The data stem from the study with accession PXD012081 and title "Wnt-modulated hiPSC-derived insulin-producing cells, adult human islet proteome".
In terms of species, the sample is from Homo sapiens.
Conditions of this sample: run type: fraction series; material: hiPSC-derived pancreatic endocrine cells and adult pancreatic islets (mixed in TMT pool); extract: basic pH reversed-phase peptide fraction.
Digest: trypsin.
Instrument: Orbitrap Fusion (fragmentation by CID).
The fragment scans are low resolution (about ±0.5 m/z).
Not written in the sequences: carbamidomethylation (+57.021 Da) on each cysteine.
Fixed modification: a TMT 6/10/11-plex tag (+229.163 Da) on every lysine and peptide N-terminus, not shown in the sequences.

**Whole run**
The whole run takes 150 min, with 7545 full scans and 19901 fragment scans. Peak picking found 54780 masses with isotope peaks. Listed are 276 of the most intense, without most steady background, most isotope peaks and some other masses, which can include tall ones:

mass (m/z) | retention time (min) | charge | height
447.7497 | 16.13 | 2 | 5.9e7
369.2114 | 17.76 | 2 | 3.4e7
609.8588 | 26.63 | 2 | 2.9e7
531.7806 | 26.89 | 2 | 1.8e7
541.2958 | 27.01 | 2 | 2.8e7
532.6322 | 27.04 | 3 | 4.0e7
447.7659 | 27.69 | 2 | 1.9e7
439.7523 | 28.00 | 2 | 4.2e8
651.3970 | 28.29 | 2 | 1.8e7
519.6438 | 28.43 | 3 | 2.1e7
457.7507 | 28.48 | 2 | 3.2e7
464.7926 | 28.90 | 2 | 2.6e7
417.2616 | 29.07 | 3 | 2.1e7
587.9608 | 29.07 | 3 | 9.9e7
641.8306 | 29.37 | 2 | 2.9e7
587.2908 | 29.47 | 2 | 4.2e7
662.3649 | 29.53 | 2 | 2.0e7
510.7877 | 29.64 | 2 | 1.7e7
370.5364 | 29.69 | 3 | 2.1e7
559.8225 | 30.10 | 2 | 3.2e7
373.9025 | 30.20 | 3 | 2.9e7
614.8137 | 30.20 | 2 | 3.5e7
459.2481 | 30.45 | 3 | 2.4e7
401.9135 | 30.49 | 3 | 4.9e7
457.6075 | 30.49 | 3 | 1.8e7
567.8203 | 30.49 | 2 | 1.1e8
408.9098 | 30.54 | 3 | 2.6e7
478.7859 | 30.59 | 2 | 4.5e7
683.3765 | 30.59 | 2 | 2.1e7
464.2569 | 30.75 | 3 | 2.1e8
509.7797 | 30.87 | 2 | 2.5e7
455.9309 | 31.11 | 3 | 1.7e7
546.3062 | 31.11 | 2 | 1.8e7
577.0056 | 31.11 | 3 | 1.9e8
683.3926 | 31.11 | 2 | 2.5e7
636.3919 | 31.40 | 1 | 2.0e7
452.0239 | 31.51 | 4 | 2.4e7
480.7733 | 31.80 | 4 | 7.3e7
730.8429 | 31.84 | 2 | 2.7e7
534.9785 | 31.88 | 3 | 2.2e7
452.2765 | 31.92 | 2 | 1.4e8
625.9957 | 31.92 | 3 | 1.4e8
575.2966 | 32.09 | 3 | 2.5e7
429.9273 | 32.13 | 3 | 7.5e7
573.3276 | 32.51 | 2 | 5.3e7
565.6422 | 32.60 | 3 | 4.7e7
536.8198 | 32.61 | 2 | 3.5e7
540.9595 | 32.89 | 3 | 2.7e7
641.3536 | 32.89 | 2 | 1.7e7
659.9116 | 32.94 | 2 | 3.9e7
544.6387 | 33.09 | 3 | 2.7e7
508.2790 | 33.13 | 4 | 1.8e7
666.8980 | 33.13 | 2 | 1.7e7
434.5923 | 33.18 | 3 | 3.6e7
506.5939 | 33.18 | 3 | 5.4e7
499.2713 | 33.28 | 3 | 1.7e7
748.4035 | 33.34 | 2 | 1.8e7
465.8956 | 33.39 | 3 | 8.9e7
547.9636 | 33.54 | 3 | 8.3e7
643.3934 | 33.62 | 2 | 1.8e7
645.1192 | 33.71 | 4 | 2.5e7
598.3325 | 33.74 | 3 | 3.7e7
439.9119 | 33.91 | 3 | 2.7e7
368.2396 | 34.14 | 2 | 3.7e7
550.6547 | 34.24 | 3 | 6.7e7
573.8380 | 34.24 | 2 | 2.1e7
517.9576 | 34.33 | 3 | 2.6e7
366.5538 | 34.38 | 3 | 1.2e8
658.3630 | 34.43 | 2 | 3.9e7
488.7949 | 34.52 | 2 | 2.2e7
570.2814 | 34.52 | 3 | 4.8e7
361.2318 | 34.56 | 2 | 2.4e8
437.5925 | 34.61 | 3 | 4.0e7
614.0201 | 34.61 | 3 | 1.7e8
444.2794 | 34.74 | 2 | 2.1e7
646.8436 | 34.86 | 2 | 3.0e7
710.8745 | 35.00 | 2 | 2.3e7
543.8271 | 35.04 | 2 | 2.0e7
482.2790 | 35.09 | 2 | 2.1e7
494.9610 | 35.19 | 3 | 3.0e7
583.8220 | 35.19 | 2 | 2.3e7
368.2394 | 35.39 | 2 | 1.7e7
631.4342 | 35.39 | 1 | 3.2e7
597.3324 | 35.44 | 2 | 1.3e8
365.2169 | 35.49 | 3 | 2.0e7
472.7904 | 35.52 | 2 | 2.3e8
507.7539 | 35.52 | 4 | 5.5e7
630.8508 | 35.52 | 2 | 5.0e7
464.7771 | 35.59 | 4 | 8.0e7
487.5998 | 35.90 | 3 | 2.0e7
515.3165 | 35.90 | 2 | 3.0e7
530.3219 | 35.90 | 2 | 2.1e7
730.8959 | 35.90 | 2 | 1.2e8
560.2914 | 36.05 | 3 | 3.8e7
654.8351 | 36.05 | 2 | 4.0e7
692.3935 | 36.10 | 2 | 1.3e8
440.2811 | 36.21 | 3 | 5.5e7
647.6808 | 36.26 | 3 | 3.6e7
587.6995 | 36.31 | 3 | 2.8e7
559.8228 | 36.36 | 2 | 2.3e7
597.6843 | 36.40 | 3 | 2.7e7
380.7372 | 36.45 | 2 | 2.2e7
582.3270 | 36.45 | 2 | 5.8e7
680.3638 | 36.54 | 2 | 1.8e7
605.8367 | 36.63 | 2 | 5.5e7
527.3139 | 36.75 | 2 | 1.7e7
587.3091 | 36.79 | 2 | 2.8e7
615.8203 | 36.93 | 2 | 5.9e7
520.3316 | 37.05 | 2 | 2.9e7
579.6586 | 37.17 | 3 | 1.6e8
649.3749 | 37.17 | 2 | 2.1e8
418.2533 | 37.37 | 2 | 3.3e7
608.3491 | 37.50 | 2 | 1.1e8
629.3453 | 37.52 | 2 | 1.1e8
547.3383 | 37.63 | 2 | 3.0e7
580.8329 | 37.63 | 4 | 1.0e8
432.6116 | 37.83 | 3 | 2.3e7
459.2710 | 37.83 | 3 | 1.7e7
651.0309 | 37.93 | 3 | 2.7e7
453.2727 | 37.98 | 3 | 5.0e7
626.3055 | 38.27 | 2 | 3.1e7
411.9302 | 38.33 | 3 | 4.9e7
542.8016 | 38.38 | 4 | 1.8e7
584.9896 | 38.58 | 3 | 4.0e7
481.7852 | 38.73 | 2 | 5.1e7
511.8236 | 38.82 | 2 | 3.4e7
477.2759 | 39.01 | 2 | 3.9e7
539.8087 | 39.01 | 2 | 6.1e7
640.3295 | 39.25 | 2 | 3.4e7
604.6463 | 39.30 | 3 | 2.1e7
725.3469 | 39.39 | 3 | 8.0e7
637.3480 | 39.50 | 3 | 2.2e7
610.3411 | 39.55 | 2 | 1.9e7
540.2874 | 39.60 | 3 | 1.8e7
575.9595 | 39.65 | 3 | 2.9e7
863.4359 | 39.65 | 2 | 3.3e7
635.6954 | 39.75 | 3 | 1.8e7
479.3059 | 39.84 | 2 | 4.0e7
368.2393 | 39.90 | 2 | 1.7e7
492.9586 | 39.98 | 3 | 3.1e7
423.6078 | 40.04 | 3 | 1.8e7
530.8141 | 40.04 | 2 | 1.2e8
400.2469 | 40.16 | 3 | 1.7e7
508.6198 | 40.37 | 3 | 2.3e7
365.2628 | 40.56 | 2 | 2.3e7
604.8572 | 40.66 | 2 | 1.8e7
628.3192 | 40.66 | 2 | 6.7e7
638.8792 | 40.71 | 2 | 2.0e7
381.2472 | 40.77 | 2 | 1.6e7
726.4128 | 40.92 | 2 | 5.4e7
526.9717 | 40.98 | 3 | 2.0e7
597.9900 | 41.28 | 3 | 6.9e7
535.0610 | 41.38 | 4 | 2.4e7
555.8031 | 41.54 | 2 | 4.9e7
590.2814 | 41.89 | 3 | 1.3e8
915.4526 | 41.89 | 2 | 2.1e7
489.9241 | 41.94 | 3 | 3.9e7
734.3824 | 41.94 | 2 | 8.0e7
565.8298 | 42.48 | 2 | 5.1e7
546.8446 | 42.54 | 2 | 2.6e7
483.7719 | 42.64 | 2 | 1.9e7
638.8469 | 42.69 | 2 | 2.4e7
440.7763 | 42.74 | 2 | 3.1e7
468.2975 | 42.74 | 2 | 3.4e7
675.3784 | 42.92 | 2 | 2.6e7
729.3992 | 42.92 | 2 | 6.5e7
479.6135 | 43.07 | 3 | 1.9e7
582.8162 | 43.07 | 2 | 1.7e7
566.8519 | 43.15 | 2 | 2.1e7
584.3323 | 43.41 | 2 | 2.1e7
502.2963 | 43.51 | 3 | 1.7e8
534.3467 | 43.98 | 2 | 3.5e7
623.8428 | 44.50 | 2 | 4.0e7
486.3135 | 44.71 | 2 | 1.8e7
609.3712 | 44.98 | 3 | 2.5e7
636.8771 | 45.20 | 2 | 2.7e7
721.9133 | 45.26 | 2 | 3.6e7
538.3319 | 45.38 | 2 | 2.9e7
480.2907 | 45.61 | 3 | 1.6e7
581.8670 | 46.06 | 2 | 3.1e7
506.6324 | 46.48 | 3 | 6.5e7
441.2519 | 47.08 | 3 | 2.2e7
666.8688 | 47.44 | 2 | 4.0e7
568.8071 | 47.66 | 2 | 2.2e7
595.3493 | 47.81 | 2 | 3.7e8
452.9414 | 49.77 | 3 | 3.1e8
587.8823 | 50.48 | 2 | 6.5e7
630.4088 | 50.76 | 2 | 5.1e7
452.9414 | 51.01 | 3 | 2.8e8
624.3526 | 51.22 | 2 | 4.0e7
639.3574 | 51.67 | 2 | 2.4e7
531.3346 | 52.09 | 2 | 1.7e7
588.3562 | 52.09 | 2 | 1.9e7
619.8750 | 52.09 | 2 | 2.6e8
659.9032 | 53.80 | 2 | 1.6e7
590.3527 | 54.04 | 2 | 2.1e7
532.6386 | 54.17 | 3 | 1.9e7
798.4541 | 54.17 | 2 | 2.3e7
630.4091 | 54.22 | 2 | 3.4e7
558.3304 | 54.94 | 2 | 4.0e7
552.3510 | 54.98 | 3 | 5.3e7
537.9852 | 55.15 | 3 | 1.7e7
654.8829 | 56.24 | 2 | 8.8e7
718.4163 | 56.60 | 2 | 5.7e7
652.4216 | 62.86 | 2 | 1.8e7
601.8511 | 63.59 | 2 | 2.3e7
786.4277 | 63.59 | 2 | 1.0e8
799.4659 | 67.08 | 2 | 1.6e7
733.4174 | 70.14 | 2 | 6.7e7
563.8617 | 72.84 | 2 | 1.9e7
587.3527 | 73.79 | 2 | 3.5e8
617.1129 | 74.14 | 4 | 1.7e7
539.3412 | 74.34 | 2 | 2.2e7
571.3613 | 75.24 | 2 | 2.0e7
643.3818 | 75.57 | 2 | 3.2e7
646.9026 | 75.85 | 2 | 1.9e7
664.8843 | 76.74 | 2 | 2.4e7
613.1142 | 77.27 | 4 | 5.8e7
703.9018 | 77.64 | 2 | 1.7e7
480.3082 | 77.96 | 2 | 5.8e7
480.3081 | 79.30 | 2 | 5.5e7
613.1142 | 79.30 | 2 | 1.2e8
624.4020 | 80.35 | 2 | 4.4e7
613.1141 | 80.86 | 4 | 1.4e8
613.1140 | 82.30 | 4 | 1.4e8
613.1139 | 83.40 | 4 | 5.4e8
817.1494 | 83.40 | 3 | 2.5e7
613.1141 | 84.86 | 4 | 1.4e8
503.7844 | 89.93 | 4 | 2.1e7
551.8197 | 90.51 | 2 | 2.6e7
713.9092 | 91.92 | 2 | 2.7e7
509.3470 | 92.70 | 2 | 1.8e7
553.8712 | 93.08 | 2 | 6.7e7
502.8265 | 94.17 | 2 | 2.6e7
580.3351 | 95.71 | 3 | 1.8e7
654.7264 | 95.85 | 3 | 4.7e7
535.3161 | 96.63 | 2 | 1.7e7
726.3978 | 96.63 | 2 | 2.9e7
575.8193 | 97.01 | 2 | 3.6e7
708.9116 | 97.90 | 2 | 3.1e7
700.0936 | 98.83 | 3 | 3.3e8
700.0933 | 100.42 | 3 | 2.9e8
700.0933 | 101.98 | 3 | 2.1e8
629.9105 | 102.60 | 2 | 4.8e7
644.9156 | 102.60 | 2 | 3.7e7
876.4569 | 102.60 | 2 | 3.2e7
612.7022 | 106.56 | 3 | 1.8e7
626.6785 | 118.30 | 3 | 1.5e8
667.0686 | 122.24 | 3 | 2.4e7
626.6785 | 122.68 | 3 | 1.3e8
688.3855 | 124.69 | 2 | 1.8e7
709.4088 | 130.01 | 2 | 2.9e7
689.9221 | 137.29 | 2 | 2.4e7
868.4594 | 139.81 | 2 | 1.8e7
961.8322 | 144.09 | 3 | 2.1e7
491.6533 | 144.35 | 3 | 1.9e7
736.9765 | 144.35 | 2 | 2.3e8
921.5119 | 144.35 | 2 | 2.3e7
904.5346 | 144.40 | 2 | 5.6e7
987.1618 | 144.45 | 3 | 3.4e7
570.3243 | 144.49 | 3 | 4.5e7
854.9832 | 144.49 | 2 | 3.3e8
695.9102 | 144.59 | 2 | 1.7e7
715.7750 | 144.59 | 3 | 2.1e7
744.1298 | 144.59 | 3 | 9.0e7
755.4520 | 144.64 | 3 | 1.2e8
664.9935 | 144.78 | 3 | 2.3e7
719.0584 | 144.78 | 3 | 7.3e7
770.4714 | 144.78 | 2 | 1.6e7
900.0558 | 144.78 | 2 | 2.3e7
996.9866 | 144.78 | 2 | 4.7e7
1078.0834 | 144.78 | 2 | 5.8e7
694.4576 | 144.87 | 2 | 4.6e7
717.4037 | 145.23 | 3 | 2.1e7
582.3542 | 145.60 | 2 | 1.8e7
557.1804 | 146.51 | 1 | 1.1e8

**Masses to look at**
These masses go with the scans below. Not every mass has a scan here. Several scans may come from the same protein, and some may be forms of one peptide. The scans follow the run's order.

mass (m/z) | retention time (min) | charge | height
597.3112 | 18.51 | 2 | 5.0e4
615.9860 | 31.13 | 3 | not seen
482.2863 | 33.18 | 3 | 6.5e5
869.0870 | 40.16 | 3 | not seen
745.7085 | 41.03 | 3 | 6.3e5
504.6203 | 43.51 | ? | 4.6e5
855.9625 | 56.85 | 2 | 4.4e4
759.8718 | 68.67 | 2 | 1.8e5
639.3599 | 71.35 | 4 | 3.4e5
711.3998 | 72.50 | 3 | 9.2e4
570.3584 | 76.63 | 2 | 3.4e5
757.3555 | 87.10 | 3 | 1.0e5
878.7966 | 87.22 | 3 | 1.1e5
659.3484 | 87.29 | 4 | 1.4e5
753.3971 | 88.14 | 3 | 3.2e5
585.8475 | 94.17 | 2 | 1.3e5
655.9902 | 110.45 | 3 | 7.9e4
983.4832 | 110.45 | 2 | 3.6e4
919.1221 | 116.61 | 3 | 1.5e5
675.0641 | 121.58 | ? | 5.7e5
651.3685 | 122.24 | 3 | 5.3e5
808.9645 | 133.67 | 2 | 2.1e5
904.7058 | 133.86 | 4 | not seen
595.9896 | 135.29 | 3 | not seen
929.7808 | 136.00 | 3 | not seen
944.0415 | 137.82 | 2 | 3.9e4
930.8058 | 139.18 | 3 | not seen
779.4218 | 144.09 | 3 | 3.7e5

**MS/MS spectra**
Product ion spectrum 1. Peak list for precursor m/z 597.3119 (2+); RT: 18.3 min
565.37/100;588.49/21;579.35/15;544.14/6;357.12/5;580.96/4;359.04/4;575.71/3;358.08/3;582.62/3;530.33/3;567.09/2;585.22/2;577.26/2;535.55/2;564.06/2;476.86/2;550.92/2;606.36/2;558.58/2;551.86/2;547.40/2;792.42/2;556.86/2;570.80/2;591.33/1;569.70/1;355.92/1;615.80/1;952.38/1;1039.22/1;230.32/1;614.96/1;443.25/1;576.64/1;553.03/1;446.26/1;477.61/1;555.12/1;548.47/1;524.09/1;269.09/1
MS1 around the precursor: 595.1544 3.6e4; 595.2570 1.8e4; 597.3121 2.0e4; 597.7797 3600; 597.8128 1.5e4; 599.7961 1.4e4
Annotated peaks:
- y5-NH3, 577.26
- precursor-H2O(2+), 588.49
Match: AGLENM(+15.99)ASR
Conf.: weak, 45%

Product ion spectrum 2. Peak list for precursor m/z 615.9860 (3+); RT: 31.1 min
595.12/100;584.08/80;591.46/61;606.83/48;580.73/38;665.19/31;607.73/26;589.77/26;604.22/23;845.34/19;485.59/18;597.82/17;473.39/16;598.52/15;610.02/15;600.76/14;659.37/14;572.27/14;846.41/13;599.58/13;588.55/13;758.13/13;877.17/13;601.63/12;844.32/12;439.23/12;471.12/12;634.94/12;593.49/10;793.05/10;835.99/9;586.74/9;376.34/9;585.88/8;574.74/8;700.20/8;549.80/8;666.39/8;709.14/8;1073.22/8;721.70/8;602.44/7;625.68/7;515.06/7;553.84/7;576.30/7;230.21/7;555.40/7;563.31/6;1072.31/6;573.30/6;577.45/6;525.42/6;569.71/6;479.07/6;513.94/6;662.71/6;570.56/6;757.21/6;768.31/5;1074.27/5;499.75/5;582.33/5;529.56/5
Annotated peaks:
- y8(2+), 439.23
- b8(2+), 485.59
- b10-H2O(2+), 582.33
- b10(2+), 591.46
- y12(2+), 604.22
- precursor-H2O(3+), 610.02
- b11(2+), 634.94
- y6, 665.19
- b12(2+), 700.20
- b13(2+), 757.21
- b14(2+), 793.05
- y8, 877.17
Match: VRGPVSGSPDSMNASR
Conf.: very strong, 98%

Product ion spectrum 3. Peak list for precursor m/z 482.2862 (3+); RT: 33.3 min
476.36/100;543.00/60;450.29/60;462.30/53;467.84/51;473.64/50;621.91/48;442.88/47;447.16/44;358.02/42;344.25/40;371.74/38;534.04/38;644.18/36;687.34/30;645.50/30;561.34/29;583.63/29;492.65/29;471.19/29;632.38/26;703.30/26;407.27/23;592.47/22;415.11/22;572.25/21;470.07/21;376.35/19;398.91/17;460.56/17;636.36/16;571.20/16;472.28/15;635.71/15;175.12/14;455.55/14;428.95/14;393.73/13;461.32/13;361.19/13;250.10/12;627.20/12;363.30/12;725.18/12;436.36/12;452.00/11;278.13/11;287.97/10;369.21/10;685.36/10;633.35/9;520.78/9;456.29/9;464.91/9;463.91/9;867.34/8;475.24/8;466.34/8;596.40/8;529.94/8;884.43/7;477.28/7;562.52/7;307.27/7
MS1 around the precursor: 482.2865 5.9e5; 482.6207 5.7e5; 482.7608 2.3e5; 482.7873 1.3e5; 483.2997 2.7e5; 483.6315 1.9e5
Annotated peaks:
- y1, 175.12
- b3(2+), 307.27
- y3, 361.19
- b4(2+), 371.74
- b5(2+), 407.27
- b6(2+), 442.88
- y4, 462.30
- y9(2+), 473.64
- precursor-H2O(3+), 476.36
- b7(2+), 492.65
- b8-H2O(2+), 534.04
- b8(2+), 543.00
- y5, 561.34
- y5 iso1, 562.52
- b9(2+), 592.47
- b3-NH3, 596.40
- y6, 632.38
- y6 iso1, 633.35
- b10(2+), 636.36
- y7, 703.30
- b6, 884.43
Match: RLNEAAVTVSR
Conf.: very strong, 99%

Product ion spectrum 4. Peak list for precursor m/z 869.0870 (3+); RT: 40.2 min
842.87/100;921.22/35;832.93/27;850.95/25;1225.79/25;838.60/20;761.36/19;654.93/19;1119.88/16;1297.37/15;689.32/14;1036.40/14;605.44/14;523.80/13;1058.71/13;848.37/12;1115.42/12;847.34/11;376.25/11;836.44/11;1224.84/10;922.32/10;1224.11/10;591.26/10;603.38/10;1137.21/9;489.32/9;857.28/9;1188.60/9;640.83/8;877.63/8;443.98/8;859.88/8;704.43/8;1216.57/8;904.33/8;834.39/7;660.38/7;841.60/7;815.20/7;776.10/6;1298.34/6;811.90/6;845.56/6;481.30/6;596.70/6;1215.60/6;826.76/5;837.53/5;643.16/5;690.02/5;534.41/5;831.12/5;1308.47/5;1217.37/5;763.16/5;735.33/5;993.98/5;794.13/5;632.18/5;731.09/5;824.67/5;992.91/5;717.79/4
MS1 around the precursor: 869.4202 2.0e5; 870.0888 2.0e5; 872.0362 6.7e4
Annotated peaks:
- y1, 376.25
- b5(2+), 443.98
- y2, 489.32
- b6(2+) or b10(3+), 523.80
- y3, 603.38
- b7(2+), 605.44
- b8(2+), 654.93
- b3, 660.38
- y4, 704.43
- y5, 761.36
- b11(2+), 842.87
- y6-NH3, 904.33
- y6, 921.22
- y6 iso1, 922.32
- b14-H2O(2+), 992.91
- y7, 1036.40
- b15(2+), 1058.71
- b16(2+), 1115.42
- y16(2+), 1119.88
- y9, 1297.37
- y9 iso1, 1298.34
- b8, 1308.47
Match: HRHPECYVCTDCGTNLK
Conf.: very strong, 99%

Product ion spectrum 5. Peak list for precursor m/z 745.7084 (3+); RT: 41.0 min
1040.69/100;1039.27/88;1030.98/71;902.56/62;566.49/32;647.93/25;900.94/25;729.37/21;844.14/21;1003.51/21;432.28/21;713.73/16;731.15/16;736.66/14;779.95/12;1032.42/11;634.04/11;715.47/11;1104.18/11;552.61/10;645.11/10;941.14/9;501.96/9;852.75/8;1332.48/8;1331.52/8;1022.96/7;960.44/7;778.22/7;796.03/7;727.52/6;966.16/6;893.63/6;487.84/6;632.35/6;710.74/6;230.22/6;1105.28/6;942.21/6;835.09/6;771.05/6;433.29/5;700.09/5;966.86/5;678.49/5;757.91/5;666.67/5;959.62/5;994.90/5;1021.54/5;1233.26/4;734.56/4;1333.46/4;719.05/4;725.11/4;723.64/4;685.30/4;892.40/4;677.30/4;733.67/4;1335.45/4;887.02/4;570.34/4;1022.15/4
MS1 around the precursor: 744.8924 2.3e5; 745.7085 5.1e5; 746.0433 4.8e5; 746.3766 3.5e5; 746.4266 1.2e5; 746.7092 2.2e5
Annotated peaks:
- b5(2+), 501.96
- y8(2+), 552.61
- b6(2+), 566.49
- b4, 645.11
- b7(2+), 647.93
- b8(2+), 729.37
- y6, 778.22
- b9(2+), 779.95
- y10(2+), 796.03
- y11(2+), 852.75
- b11(2+), 900.94
- y12(2+), 902.56
- y7, 941.14
- y7 iso1, 942.21
- b13(2+), 1030.98
- y8, 1104.18
- y8 iso1, 1105.28
- y9, 1233.26
Match: SDVNKEYYTQNMER
Conf.: very strong, 99%

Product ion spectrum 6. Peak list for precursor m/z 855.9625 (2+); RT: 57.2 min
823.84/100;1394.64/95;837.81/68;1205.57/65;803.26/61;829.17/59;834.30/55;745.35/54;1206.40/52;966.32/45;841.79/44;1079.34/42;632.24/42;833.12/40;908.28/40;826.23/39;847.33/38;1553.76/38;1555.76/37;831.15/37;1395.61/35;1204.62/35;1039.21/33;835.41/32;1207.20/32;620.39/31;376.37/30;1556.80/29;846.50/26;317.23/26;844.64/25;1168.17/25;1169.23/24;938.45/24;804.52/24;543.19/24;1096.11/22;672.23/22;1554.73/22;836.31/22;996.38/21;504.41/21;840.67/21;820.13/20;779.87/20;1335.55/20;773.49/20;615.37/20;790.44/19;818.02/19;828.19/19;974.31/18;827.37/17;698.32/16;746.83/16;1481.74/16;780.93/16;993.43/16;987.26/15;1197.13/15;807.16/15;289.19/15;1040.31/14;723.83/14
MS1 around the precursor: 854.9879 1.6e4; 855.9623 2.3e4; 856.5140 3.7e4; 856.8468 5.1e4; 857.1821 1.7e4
Annotated peaks:
- a1, 289.19
- b1, 317.23
- b3, 543.19
- y3, 632.24
- b4, 672.23
- y4, 745.35
- b5, 803.26
- y5, 908.28
- b6, 966.32
- b7, 1079.34
- b9, 1335.55
- y9, 1394.64
- y9 iso1, 1395.61
Match: SPEEMYIQQK
Conf.: very strong, 99%

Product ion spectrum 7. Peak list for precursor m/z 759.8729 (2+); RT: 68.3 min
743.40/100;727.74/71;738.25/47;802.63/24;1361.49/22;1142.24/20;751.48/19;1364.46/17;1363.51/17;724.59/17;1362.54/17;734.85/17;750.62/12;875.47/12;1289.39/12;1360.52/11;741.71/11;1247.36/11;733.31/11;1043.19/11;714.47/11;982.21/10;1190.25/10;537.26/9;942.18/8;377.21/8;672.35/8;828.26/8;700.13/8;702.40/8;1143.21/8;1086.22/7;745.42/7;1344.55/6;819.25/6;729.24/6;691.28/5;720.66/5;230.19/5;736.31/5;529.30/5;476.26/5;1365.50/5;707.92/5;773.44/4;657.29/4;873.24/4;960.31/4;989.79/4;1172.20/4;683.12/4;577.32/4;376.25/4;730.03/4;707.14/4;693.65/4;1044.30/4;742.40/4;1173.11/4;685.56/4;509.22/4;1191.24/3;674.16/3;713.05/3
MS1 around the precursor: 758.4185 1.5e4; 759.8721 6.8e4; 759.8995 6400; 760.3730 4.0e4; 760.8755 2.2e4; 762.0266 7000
Annotated peaks:
- y6-NH3, 674.16
- b3-NH3, 683.12
- b3, 700.13
- precursor-H2O(2+), 750.62
- precursor-NH3(2+), 751.48
- y7, 819.25
- b4, 828.26
- b5, 942.18
- y8, 982.21
- b6, 1043.19
- b6 iso1, 1044.30
- y9, 1142.24
- y9 iso1, 1143.21
- b7, 1190.25
- b7 iso1, 1191.24
- b8, 1247.36
Match: FCYQNTFGPR
Conf.: very strong, 99%

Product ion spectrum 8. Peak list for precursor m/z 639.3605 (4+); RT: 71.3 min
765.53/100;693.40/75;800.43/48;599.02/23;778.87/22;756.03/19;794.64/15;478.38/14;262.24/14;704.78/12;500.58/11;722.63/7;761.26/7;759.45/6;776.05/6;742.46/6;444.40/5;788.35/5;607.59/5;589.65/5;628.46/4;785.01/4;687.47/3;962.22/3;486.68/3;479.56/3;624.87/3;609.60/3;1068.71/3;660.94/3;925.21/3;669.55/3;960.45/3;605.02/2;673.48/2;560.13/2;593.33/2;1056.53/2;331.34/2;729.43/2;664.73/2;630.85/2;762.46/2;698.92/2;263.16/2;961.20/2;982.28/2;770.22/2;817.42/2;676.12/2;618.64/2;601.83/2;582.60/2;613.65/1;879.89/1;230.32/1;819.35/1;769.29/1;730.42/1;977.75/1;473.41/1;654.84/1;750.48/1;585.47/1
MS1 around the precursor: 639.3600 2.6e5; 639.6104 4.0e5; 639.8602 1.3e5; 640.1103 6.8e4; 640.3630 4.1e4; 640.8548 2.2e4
Annotated peaks:
- y2, 262.24
- b1, 331.34
- b2, 444.40
- y4, 478.38
- y4 iso1, 479.56
- b7(2+), 500.58
- y5, 593.33
- b12(3+), 599.02
- b10(2+), 669.55
- y10(2+), 673.48
- b15(3+), 693.40
- y17(3+), 704.78
- b5, 729.43
- b17(3+), 765.53
- y12(2+), 778.87
Match: TLPGMNRPIQVKPADSESR
Conf.: very strong, 99%

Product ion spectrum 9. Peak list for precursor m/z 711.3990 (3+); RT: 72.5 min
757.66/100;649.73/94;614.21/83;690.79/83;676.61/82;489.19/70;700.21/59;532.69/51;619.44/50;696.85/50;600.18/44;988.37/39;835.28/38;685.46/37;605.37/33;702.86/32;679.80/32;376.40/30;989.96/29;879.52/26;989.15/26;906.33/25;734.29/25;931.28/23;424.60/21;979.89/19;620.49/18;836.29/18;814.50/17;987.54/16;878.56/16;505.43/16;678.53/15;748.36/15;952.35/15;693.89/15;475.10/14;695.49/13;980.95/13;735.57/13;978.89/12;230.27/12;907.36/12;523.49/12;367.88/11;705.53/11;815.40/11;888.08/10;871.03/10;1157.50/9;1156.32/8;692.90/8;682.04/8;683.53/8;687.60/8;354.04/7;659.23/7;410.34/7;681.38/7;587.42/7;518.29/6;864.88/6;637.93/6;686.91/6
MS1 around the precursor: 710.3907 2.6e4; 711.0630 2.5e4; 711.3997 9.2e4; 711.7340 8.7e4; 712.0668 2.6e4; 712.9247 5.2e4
Annotated peaks:
- b2(2+) or y4(2+), 367.88
- y1, 376.40
- b4(2+), 489.19
- y2, 505.43
- b5(2+), 532.69
- b1, 587.42
- b6(2+), 614.21
- y3, 619.44
- y3 iso1, 620.49
- b7(2+), 649.73
- b8-H2O(2+) or y10-H2O(2+), 690.79
- y10(2+) or b8(2+), 700.21
- precursor-H2O(3+), 705.53
- y4, 734.29
- b9-H2O(2+), 748.36
- b9(2+), 757.66
- b10(2+), 814.50
- y5, 835.28
- y5 iso1, 836.29
- y6, 906.33
- y6 iso1, 907.36
- y8, 1156.32
Match: KFLESYATDNEK
Conf.: very strong, 99%

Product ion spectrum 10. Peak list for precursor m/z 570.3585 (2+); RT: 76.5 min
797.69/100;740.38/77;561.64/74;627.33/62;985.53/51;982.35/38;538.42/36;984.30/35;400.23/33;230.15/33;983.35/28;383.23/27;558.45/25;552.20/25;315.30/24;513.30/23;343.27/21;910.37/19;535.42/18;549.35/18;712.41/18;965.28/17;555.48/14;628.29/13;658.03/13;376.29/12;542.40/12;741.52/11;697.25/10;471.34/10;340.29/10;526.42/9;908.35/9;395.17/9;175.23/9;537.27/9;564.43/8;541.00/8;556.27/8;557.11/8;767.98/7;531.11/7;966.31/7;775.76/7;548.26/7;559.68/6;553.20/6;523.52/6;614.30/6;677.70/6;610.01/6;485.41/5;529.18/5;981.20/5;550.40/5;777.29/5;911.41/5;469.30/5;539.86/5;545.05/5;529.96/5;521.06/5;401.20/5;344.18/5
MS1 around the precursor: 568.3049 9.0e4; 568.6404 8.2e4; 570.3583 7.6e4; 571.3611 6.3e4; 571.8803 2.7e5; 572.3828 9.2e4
Annotated peaks:
- a1, 315.30
- b1, 343.27
- b2-NH3 or y4-NH3, 383.23
- y4 or b2, 400.23
- a3, 485.41
- y5 or b3, 513.30
- precursor-H2O(2+), 561.64
- y6, 627.33
- y6 iso1, 628.29
- a5, 712.41
- y7, 740.38
- y7 iso1, 741.52
Match: IGLNLPAGR
Conf.: strong, 90%
Other contenders: LGLNLPAGR, very weak, 10%

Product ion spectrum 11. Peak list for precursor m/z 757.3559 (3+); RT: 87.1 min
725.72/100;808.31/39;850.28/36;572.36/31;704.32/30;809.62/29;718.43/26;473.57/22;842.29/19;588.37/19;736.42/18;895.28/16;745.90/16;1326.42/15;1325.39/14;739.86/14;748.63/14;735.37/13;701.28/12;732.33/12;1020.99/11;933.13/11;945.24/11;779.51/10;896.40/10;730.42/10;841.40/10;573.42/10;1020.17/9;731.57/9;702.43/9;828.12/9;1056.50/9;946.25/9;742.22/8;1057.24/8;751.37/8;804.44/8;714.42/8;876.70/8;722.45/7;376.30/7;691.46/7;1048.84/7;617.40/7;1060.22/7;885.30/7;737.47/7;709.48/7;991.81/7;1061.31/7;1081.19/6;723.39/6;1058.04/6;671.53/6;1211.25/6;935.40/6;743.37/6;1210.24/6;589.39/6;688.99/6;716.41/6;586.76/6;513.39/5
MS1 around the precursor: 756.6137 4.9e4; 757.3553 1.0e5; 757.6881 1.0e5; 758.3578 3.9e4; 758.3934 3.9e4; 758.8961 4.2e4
Annotated peaks:
- y6(2+), 376.30
- y8(2+), 473.57
- b3, 572.36
- b3 iso1, 573.42
- y5, 588.37
- y5 iso1, 589.39
- b4, 735.37
- y7, 808.31
- b11(2+), 842.29
- y13(2+), 850.28
- b12(2+), 885.30
- b5, 895.28
- b5 iso1, 896.40
- y8, 945.24
- y9, 1060.22
- b7, 1210.24
- b8, 1325.39
Match: VQDYCWEDHGYSLVNR
Conf.: very strong, 99%

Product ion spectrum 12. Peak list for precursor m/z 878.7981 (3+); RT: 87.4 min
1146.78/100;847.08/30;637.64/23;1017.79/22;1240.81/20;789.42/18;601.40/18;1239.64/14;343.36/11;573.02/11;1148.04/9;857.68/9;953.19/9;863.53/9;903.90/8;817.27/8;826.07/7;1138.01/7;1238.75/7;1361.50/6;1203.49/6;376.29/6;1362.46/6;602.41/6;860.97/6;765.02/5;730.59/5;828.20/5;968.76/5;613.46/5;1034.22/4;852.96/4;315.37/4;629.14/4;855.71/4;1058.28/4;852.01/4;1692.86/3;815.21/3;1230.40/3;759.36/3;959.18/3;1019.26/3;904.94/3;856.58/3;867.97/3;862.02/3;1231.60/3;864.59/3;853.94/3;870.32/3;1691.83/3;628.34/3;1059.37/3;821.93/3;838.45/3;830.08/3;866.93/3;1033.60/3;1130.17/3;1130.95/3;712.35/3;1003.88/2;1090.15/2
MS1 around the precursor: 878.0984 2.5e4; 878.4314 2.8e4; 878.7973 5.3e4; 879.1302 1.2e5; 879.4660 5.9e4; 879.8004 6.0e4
Annotated peaks:
- a1, 315.37
- b1, 343.36
- y1, 376.29
- y6(2+), 573.02
- y3, 601.40
- y3 iso1, 602.41
- y7(2+), 637.64
- y4-H2O, 712.35
- y4, 730.59
- y10(2+), 789.42
- y12(2+), 903.90
- b13(2+), 953.19
- y13(2+), 968.76
- b14(2+), 1017.79
- y14(2+), 1034.22
- b16(2+), 1130.17
- y16(2+), 1146.78
- b10, 1361.50
- b10 iso1, 1362.46
Match: LPQMETEGMDEGKEPQK
Conf.: very strong, 99%

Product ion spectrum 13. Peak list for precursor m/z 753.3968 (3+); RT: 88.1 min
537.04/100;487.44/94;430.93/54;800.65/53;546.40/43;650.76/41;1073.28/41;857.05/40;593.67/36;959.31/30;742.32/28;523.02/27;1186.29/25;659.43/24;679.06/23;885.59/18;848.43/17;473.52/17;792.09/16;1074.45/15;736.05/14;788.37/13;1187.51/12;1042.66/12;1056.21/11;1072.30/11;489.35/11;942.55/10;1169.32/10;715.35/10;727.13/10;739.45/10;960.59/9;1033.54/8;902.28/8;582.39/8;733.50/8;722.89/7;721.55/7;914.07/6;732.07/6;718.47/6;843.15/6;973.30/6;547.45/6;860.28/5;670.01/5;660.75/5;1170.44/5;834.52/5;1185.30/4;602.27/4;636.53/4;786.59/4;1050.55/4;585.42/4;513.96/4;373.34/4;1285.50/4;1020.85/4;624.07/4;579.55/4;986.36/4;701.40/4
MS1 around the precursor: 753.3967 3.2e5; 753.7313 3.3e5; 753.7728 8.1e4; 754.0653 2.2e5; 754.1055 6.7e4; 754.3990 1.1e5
Annotated peaks:
- b4(2+), 373.34
- b5(2+), 430.93
- b6(2+), 487.44
- y5, 489.35
- y11(2+) or b7(2+), 537.04
- y6, 546.40
- y6 iso1, 547.45
- b3, 582.39
- y12(2+), 593.67
- b9(2+), 650.76
- y7, 659.43
- b10(2+), 679.06
- b11(2+), 736.05
- y8, 788.37
- b12(2+), 800.65
- b13-NH3(2+) or b13-H2O(2+), 848.43
- b13(2+), 857.05
- b5, 860.28
- b14(2+), 885.59
- y9, 902.28
- b15(2+), 914.07
- b16(2+), 942.55
- y10, 959.31
- b6, 973.30
- b18-H2O(2+), 1033.54
- b18(2+), 1042.66
- b7, 1072.30
- y11, 1073.28
- y11 iso1, 1074.45
- y12, 1186.29
- y13, 1285.50
Match: SQHYDLVLNGNEIGGGSIR
Conf.: very strong, 99%

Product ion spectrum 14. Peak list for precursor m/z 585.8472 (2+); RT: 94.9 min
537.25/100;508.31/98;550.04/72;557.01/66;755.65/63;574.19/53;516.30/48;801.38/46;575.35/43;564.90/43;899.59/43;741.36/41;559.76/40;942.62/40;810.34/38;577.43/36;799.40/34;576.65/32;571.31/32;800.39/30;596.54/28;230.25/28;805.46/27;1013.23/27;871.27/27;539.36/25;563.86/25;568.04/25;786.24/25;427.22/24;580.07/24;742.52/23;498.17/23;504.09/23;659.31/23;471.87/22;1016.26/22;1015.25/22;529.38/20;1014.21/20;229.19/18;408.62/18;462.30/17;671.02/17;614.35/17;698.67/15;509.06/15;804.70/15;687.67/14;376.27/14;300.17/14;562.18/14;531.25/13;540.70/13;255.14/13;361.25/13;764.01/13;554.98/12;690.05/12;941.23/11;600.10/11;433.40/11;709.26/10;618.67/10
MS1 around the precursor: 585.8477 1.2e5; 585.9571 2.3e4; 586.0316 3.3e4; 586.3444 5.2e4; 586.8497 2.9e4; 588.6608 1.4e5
Annotated peaks:
- y2-NH3, 255.14
- b1, 361.25
- b2, 462.30
- precursor-H2O(2+), 576.65
- y5, 596.54
- y7, 810.34
- b6, 899.59
Match: MTLPNLPR
Conf.: strong, 95%

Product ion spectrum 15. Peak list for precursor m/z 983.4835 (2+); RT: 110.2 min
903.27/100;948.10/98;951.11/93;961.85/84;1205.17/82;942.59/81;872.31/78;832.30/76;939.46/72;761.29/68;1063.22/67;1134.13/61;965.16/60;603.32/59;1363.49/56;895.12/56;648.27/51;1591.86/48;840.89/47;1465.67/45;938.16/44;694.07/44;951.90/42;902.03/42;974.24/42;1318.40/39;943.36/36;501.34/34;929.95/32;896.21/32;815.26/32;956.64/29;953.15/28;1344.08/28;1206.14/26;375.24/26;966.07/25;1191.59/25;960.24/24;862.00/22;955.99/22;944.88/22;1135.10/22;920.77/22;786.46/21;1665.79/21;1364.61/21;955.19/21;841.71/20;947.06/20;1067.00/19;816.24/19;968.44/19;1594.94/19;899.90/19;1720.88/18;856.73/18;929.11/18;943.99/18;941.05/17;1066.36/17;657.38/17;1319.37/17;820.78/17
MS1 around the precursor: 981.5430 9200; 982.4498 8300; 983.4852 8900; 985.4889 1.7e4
Annotated peaks:
- y3, 375.24
- b3, 501.34
- y5 or y12(2+), 603.32
- b4, 648.27
- b5, 761.29
- y8 or b6, 832.30
- y9 or b7, 903.27
- precursor-H2O(2+), 974.24
- y10, 1063.22
- y11, 1134.13
- y11 iso1, 1135.10
- b10, 1191.59
- y12, 1205.17
- y12 iso1, 1206.14
- y13, 1318.40
- y13 iso1, 1319.37
- b12, 1363.49
- b12 iso1, 1364.61
- y14, 1465.67
- y16, 1665.79
- b15, 1720.88
Match: AAEFLAACAGGDLDEAR
Conf.: very strong, 99%

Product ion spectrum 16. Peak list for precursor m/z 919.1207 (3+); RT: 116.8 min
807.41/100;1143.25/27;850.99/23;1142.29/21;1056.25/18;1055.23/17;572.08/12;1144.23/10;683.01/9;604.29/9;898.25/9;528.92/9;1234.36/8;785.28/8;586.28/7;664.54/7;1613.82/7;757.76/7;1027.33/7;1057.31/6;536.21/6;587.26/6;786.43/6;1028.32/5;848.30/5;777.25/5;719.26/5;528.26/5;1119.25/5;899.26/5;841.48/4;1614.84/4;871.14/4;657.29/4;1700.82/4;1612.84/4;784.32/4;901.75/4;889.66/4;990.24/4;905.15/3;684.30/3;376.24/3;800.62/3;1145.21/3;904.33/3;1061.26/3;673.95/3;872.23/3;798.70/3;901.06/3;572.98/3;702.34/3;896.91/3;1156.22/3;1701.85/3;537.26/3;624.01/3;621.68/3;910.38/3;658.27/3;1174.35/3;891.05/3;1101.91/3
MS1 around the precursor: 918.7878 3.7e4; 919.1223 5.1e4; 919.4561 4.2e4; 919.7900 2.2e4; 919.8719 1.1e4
Annotated peaks:
- y1, 376.24
- y7(2+), 528.26
- y2, 536.21
- y2 iso1, 537.26
- y8(2+), 572.08
- b3, 586.28
- b4, 657.29
- y3, 683.01
- b11(2+), 757.76
- y4, 784.32
- b5, 785.28
- b12(2+), 807.41
- b13(2+), 850.99
- y5, 871.14
- y5 iso1, 872.23
- b6, 898.25
- b7, 1027.33
- y7, 1055.23
- y8, 1142.29
Match: CPVAQLEQ(+0.98)DDQVSPSSTFCK
Conf.: weak, 40%
Other contenders: CPVAQ(+0.98)LEQDDQVSPSSTFCK, very weak, 25%; CPVAQLEQDDQ(+0.98)VSPSSTFCK, very weak, 20%

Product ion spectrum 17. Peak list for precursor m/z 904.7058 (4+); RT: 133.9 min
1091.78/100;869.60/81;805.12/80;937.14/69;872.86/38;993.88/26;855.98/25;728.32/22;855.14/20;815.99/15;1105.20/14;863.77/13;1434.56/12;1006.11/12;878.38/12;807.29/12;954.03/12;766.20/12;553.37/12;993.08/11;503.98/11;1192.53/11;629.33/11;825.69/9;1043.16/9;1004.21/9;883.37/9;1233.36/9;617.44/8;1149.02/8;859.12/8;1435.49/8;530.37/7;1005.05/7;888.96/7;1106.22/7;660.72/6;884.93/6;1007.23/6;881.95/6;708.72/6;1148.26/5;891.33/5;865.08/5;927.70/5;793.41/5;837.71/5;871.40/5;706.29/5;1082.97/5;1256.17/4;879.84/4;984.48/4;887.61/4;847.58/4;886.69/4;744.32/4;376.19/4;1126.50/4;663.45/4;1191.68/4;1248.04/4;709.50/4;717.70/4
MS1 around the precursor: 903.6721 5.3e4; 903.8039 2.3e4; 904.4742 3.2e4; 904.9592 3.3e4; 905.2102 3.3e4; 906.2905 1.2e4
Annotated peaks:
- y1, 376.19
- b8(2+), 553.37
- b4, 629.33
- b5, 744.32
- y18(3+) or b12(2+), 766.20
- y12(2+), 805.12
- b13(2+), 815.99
- y13(2+), 855.14
- b6, 859.12
- b14(2+), 872.86
- y14(2+), 937.14
- b15(2+), 954.03
- y15(2+), 993.88
- b16(2+), 1004.21
- b7, 1006.11
- b7 iso1, 1007.23
- y16(2+), 1043.16
- y17(2+), 1091.78
- b8, 1105.20
- b8 iso1, 1106.22
- y18(2+), 1149.02
- y19(2+), 1192.53
- b9, 1233.36
- y20(2+), 1256.17
- b11, 1434.56
- b11 iso1, 1435.49
Match: SNVVDDM(+15.99)VQSNPVLYTPGEEPDHCVVIK
Conf.: very strong, 99%

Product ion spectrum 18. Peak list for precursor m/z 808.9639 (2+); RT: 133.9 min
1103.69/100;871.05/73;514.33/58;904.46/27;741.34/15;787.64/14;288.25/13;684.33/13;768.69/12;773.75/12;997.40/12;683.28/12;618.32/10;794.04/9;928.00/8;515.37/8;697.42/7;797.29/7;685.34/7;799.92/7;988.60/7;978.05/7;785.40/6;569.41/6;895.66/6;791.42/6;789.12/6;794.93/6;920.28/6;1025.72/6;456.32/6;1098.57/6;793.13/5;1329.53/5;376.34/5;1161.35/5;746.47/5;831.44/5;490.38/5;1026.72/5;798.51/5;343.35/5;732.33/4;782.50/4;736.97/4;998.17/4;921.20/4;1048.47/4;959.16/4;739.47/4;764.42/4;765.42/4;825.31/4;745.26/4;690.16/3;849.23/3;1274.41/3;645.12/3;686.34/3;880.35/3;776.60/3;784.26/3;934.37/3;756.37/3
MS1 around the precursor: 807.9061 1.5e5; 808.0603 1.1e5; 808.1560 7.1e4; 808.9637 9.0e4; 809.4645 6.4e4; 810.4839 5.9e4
Annotated peaks:
- y2, 288.25
- b1, 343.35
- b2, 456.32
- y4, 514.33
- y4 iso1, 515.37
- b3, 569.41
- b4, 697.42
- b5, 768.69
- y7-H2O, 831.44
- b7, 988.60
- y9, 1048.47
- b8, 1103.69
Match: LLLQAGYDPELR
Conf.: very strong, 99%

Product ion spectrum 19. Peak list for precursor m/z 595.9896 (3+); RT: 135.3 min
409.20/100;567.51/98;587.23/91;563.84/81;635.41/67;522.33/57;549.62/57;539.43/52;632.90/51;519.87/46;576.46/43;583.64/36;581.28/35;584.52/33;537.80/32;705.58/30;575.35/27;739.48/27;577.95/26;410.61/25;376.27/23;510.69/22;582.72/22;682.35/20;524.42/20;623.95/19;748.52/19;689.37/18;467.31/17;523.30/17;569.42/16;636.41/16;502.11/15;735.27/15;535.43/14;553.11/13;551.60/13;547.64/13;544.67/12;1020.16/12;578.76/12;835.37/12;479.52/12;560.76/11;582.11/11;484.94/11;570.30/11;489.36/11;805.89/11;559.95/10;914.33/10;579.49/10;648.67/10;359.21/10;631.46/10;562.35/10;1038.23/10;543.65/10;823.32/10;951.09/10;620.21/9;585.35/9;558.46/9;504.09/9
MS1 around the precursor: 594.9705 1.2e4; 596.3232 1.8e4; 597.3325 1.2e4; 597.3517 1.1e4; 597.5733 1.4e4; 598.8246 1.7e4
Annotated peaks:
- y3, 409.20
- b8(2+), 519.87
- y4, 522.33
- y4 iso1, 523.30
- y9(2+), 524.42
- y10(2+), 553.11
- b9-H2O(2+), 567.51
- b9(2+), 576.46
- b10-H2O(2+), 623.95
- b10(2+), 632.90
- y5, 635.41
- y5 iso1, 636.41
- b4, 682.35
- b11(2+), 689.37
- y6, 748.52
Match: MSSFGPDSLLLPHR
Conf.: very strong, 99%

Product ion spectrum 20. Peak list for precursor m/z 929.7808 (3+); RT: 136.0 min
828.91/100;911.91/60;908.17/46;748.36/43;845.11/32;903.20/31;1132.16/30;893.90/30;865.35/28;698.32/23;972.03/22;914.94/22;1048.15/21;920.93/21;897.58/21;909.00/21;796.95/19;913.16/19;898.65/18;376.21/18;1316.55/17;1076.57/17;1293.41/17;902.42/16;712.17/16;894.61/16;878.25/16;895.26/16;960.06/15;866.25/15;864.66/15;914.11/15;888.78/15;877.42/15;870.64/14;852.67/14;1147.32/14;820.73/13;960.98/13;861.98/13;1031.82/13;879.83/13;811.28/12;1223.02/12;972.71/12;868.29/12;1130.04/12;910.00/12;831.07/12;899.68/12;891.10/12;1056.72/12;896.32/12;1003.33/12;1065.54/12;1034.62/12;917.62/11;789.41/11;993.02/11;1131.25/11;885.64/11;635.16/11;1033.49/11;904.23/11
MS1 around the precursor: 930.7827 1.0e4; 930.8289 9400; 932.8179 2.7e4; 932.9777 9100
Annotated peaks:
- b11(2+), 698.32
- b12(2+), 748.36
- b5, 789.41
- y7, 845.11
- b16(2+), 972.03
- y19(2+), 1056.72
- y22(2+), 1223.02
- y11, 1293.41
Match: LAM(+15.99)DLPGHADEVYAVDWSPDGQR
Conf.: strong, 90%

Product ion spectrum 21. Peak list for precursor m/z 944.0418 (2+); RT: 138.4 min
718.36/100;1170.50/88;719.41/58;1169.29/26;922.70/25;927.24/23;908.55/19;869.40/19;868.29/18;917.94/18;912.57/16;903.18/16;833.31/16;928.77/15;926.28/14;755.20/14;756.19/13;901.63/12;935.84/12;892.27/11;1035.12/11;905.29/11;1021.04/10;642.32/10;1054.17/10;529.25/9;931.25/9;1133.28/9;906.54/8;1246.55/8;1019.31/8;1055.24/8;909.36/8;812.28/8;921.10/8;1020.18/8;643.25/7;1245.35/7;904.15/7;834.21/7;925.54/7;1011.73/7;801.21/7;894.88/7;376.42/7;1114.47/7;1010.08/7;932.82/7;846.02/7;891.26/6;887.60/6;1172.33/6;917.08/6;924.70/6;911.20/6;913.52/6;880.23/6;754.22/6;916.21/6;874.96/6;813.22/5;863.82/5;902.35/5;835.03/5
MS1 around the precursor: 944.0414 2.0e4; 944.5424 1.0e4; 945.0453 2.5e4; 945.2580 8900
Annotated peaks:
- b3, 529.25
- b4, 642.32
- y5, 718.36
- y5 iso1, 719.41
- b5, 755.20
- y6, 833.31
- y6 iso1, 834.21
- b6, 868.29
- y7, 1019.31
- y8-H2O, 1114.47
- b8, 1169.29
- y9, 1245.35
Match: NGQILLWDPSTGK
Conf.: very strong, 99%

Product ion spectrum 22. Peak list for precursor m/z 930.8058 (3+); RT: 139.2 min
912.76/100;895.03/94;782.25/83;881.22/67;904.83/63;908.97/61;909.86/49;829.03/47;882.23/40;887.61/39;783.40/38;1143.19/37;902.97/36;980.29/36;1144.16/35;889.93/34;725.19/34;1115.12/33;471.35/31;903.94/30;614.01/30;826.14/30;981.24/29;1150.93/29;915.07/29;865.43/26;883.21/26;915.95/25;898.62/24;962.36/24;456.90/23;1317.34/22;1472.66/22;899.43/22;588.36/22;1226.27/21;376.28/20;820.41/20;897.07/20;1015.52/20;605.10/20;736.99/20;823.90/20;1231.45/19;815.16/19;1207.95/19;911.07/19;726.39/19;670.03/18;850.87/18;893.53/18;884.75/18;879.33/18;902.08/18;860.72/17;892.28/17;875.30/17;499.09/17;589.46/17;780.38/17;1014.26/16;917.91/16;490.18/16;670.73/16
Annotated peaks:
- y4, 490.18
- b11(2+), 736.99
- b12(2+), 780.38
- b13(2+), 823.90
- b5, 826.14
- b7, 1014.26
- b8, 1143.19
- b19(2+), 1150.93
- b20(2+), 1207.95
- b9-H2O, 1226.27
- y11, 1231.45
- b11, 1472.66
Match: LQPEESTETLDSSYVVGHVLN(+0.98)SR
Conf.: moderate, 75%

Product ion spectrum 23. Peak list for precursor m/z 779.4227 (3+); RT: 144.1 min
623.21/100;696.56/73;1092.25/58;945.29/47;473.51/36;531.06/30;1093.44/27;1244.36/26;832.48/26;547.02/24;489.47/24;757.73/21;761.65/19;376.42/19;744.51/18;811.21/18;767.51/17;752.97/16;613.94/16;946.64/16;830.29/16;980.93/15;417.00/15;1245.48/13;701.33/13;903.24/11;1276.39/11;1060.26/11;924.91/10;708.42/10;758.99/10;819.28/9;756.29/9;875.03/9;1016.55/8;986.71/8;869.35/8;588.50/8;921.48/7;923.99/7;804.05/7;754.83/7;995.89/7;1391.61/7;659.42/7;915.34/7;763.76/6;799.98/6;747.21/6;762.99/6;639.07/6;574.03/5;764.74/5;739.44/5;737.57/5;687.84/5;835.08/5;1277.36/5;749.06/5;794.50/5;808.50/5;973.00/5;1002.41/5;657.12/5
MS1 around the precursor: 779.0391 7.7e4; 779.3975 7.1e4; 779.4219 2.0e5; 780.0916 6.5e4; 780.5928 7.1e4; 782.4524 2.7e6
Annotated peaks:
- y1, 376.42
- b7(2+), 473.51
- y2, 489.47
- y8(2+), 531.06
- b8(2+), 547.02
- y3, 588.50
- y10-H2O(2+), 613.94
- y10(2+), 623.21
- b10(2+), 639.07
- y4, 659.42
- y11(2+), 696.56
- b5, 701.33
- y12(2+), 752.97
- y5, 819.28
- b14-H2O(2+), 830.29
- b6, 832.48
- b15(2+), 875.03
- b16(2+), 924.91
- b7, 945.29
- b17(2+), 980.93
- b8, 1092.25
- b8 iso1, 1093.44
- b10, 1276.39
- b10 iso1, 1277.36
- y11, 1391.61
Match: AASQNMIFPSPGSCAVLK
Conf.: very strong, 99%

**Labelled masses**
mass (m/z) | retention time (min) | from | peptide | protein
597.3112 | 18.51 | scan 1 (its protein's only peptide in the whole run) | AGLENM(+15.99)ASR (only a guess) | IL1RAP, if the peptide is right (rests on one peptide)
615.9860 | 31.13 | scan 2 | VRGPVSGSPDSMNASR | IKBKB
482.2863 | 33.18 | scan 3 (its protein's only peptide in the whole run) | RLNEAAVTVSR | CCNDBP1 (rests on one peptide)
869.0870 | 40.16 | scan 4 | HRHPECYVCTDCGTNLK | PDLIM1
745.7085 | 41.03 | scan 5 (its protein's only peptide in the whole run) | SDVNKEYYTQNMER | RBM22 (rests on one peptide)
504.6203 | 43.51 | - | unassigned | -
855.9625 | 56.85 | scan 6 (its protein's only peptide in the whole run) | SPEEMYIQQK | CTNNBIP1 (rests on one peptide)
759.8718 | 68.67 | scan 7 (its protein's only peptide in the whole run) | FCYQNTFGPR | ZKSCAN1 (rests on one peptide)
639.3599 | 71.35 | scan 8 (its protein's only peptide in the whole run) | TLPGMNRPIQVKPADSESR | CELF3 (or a close relative) (rests on one peptide)
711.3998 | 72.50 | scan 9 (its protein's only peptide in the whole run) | KFLESYATDNEK | UPF3B (rests on one peptide)
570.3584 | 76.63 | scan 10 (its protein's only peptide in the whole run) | IGLNLPAGR | TFAP2A (or a close relative) (rests on one peptide)
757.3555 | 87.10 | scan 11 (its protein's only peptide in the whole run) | VQDYCWEDHGYSLVNR | SESN1 (rests on one peptide)
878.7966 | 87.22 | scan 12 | LPQMETEGMDEGKEPQK | UBR4
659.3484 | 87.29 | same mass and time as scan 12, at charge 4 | LPQMETEGMDEGKEPQK | UBR4
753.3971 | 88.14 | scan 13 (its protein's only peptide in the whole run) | SQHYDLVLNGNEIGGGSIR | DARS2 (rests on one peptide)
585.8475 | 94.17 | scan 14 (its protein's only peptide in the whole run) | MTLPNLPR | PLCXD1 (rests on one peptide)
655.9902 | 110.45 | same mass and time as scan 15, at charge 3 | AAEFLAACAGGDLDEAR | PPP1R12C
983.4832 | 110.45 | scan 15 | AAEFLAACAGGDLDEAR | PPP1R12C
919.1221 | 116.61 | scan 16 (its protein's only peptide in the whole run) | CPVAQLEQ(+0.98)DDQVSPSSTFCK (site uncertain) | ARRB2 (rests on one peptide)
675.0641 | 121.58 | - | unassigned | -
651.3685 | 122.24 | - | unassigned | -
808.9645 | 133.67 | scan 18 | LLLQAGYDPELR | PPP1R12C
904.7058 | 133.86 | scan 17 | SNVVDDM(+15.99)VQSNPVLYTPGEEPDHCVVIK | ISYNA1
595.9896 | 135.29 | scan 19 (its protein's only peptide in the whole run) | MSSFGPDSLLLPHR | HERC2 (rests on one peptide)
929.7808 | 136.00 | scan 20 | LAM(+15.99)DLPGHADEVYAVDWSPDGQR | NLE1
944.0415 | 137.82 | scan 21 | NGQILLWDPSTGK | NLE1
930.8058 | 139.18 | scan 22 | LQPEESTETLDSSYVVGHVLN(+0.98)SR (uncertain) | SPICE1, if the peptide is right
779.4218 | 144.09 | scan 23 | AASQNMIFPSPGSCAVLK | MYCBP2

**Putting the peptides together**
- Scans 15 and 18: 2 peptides of Protein phosphatase 1 regulatory subunit 12C (PPP1R12C, Q9BZL4). These scans cover residues 52-68 and 245-256 of its 782 residues.
- Scans 20 and 21: 2 peptides of Notchless protein homolog 1 (NLE1, Q9NVX2). These scans cover residues 177-189 and 448-470 of its 485 residues.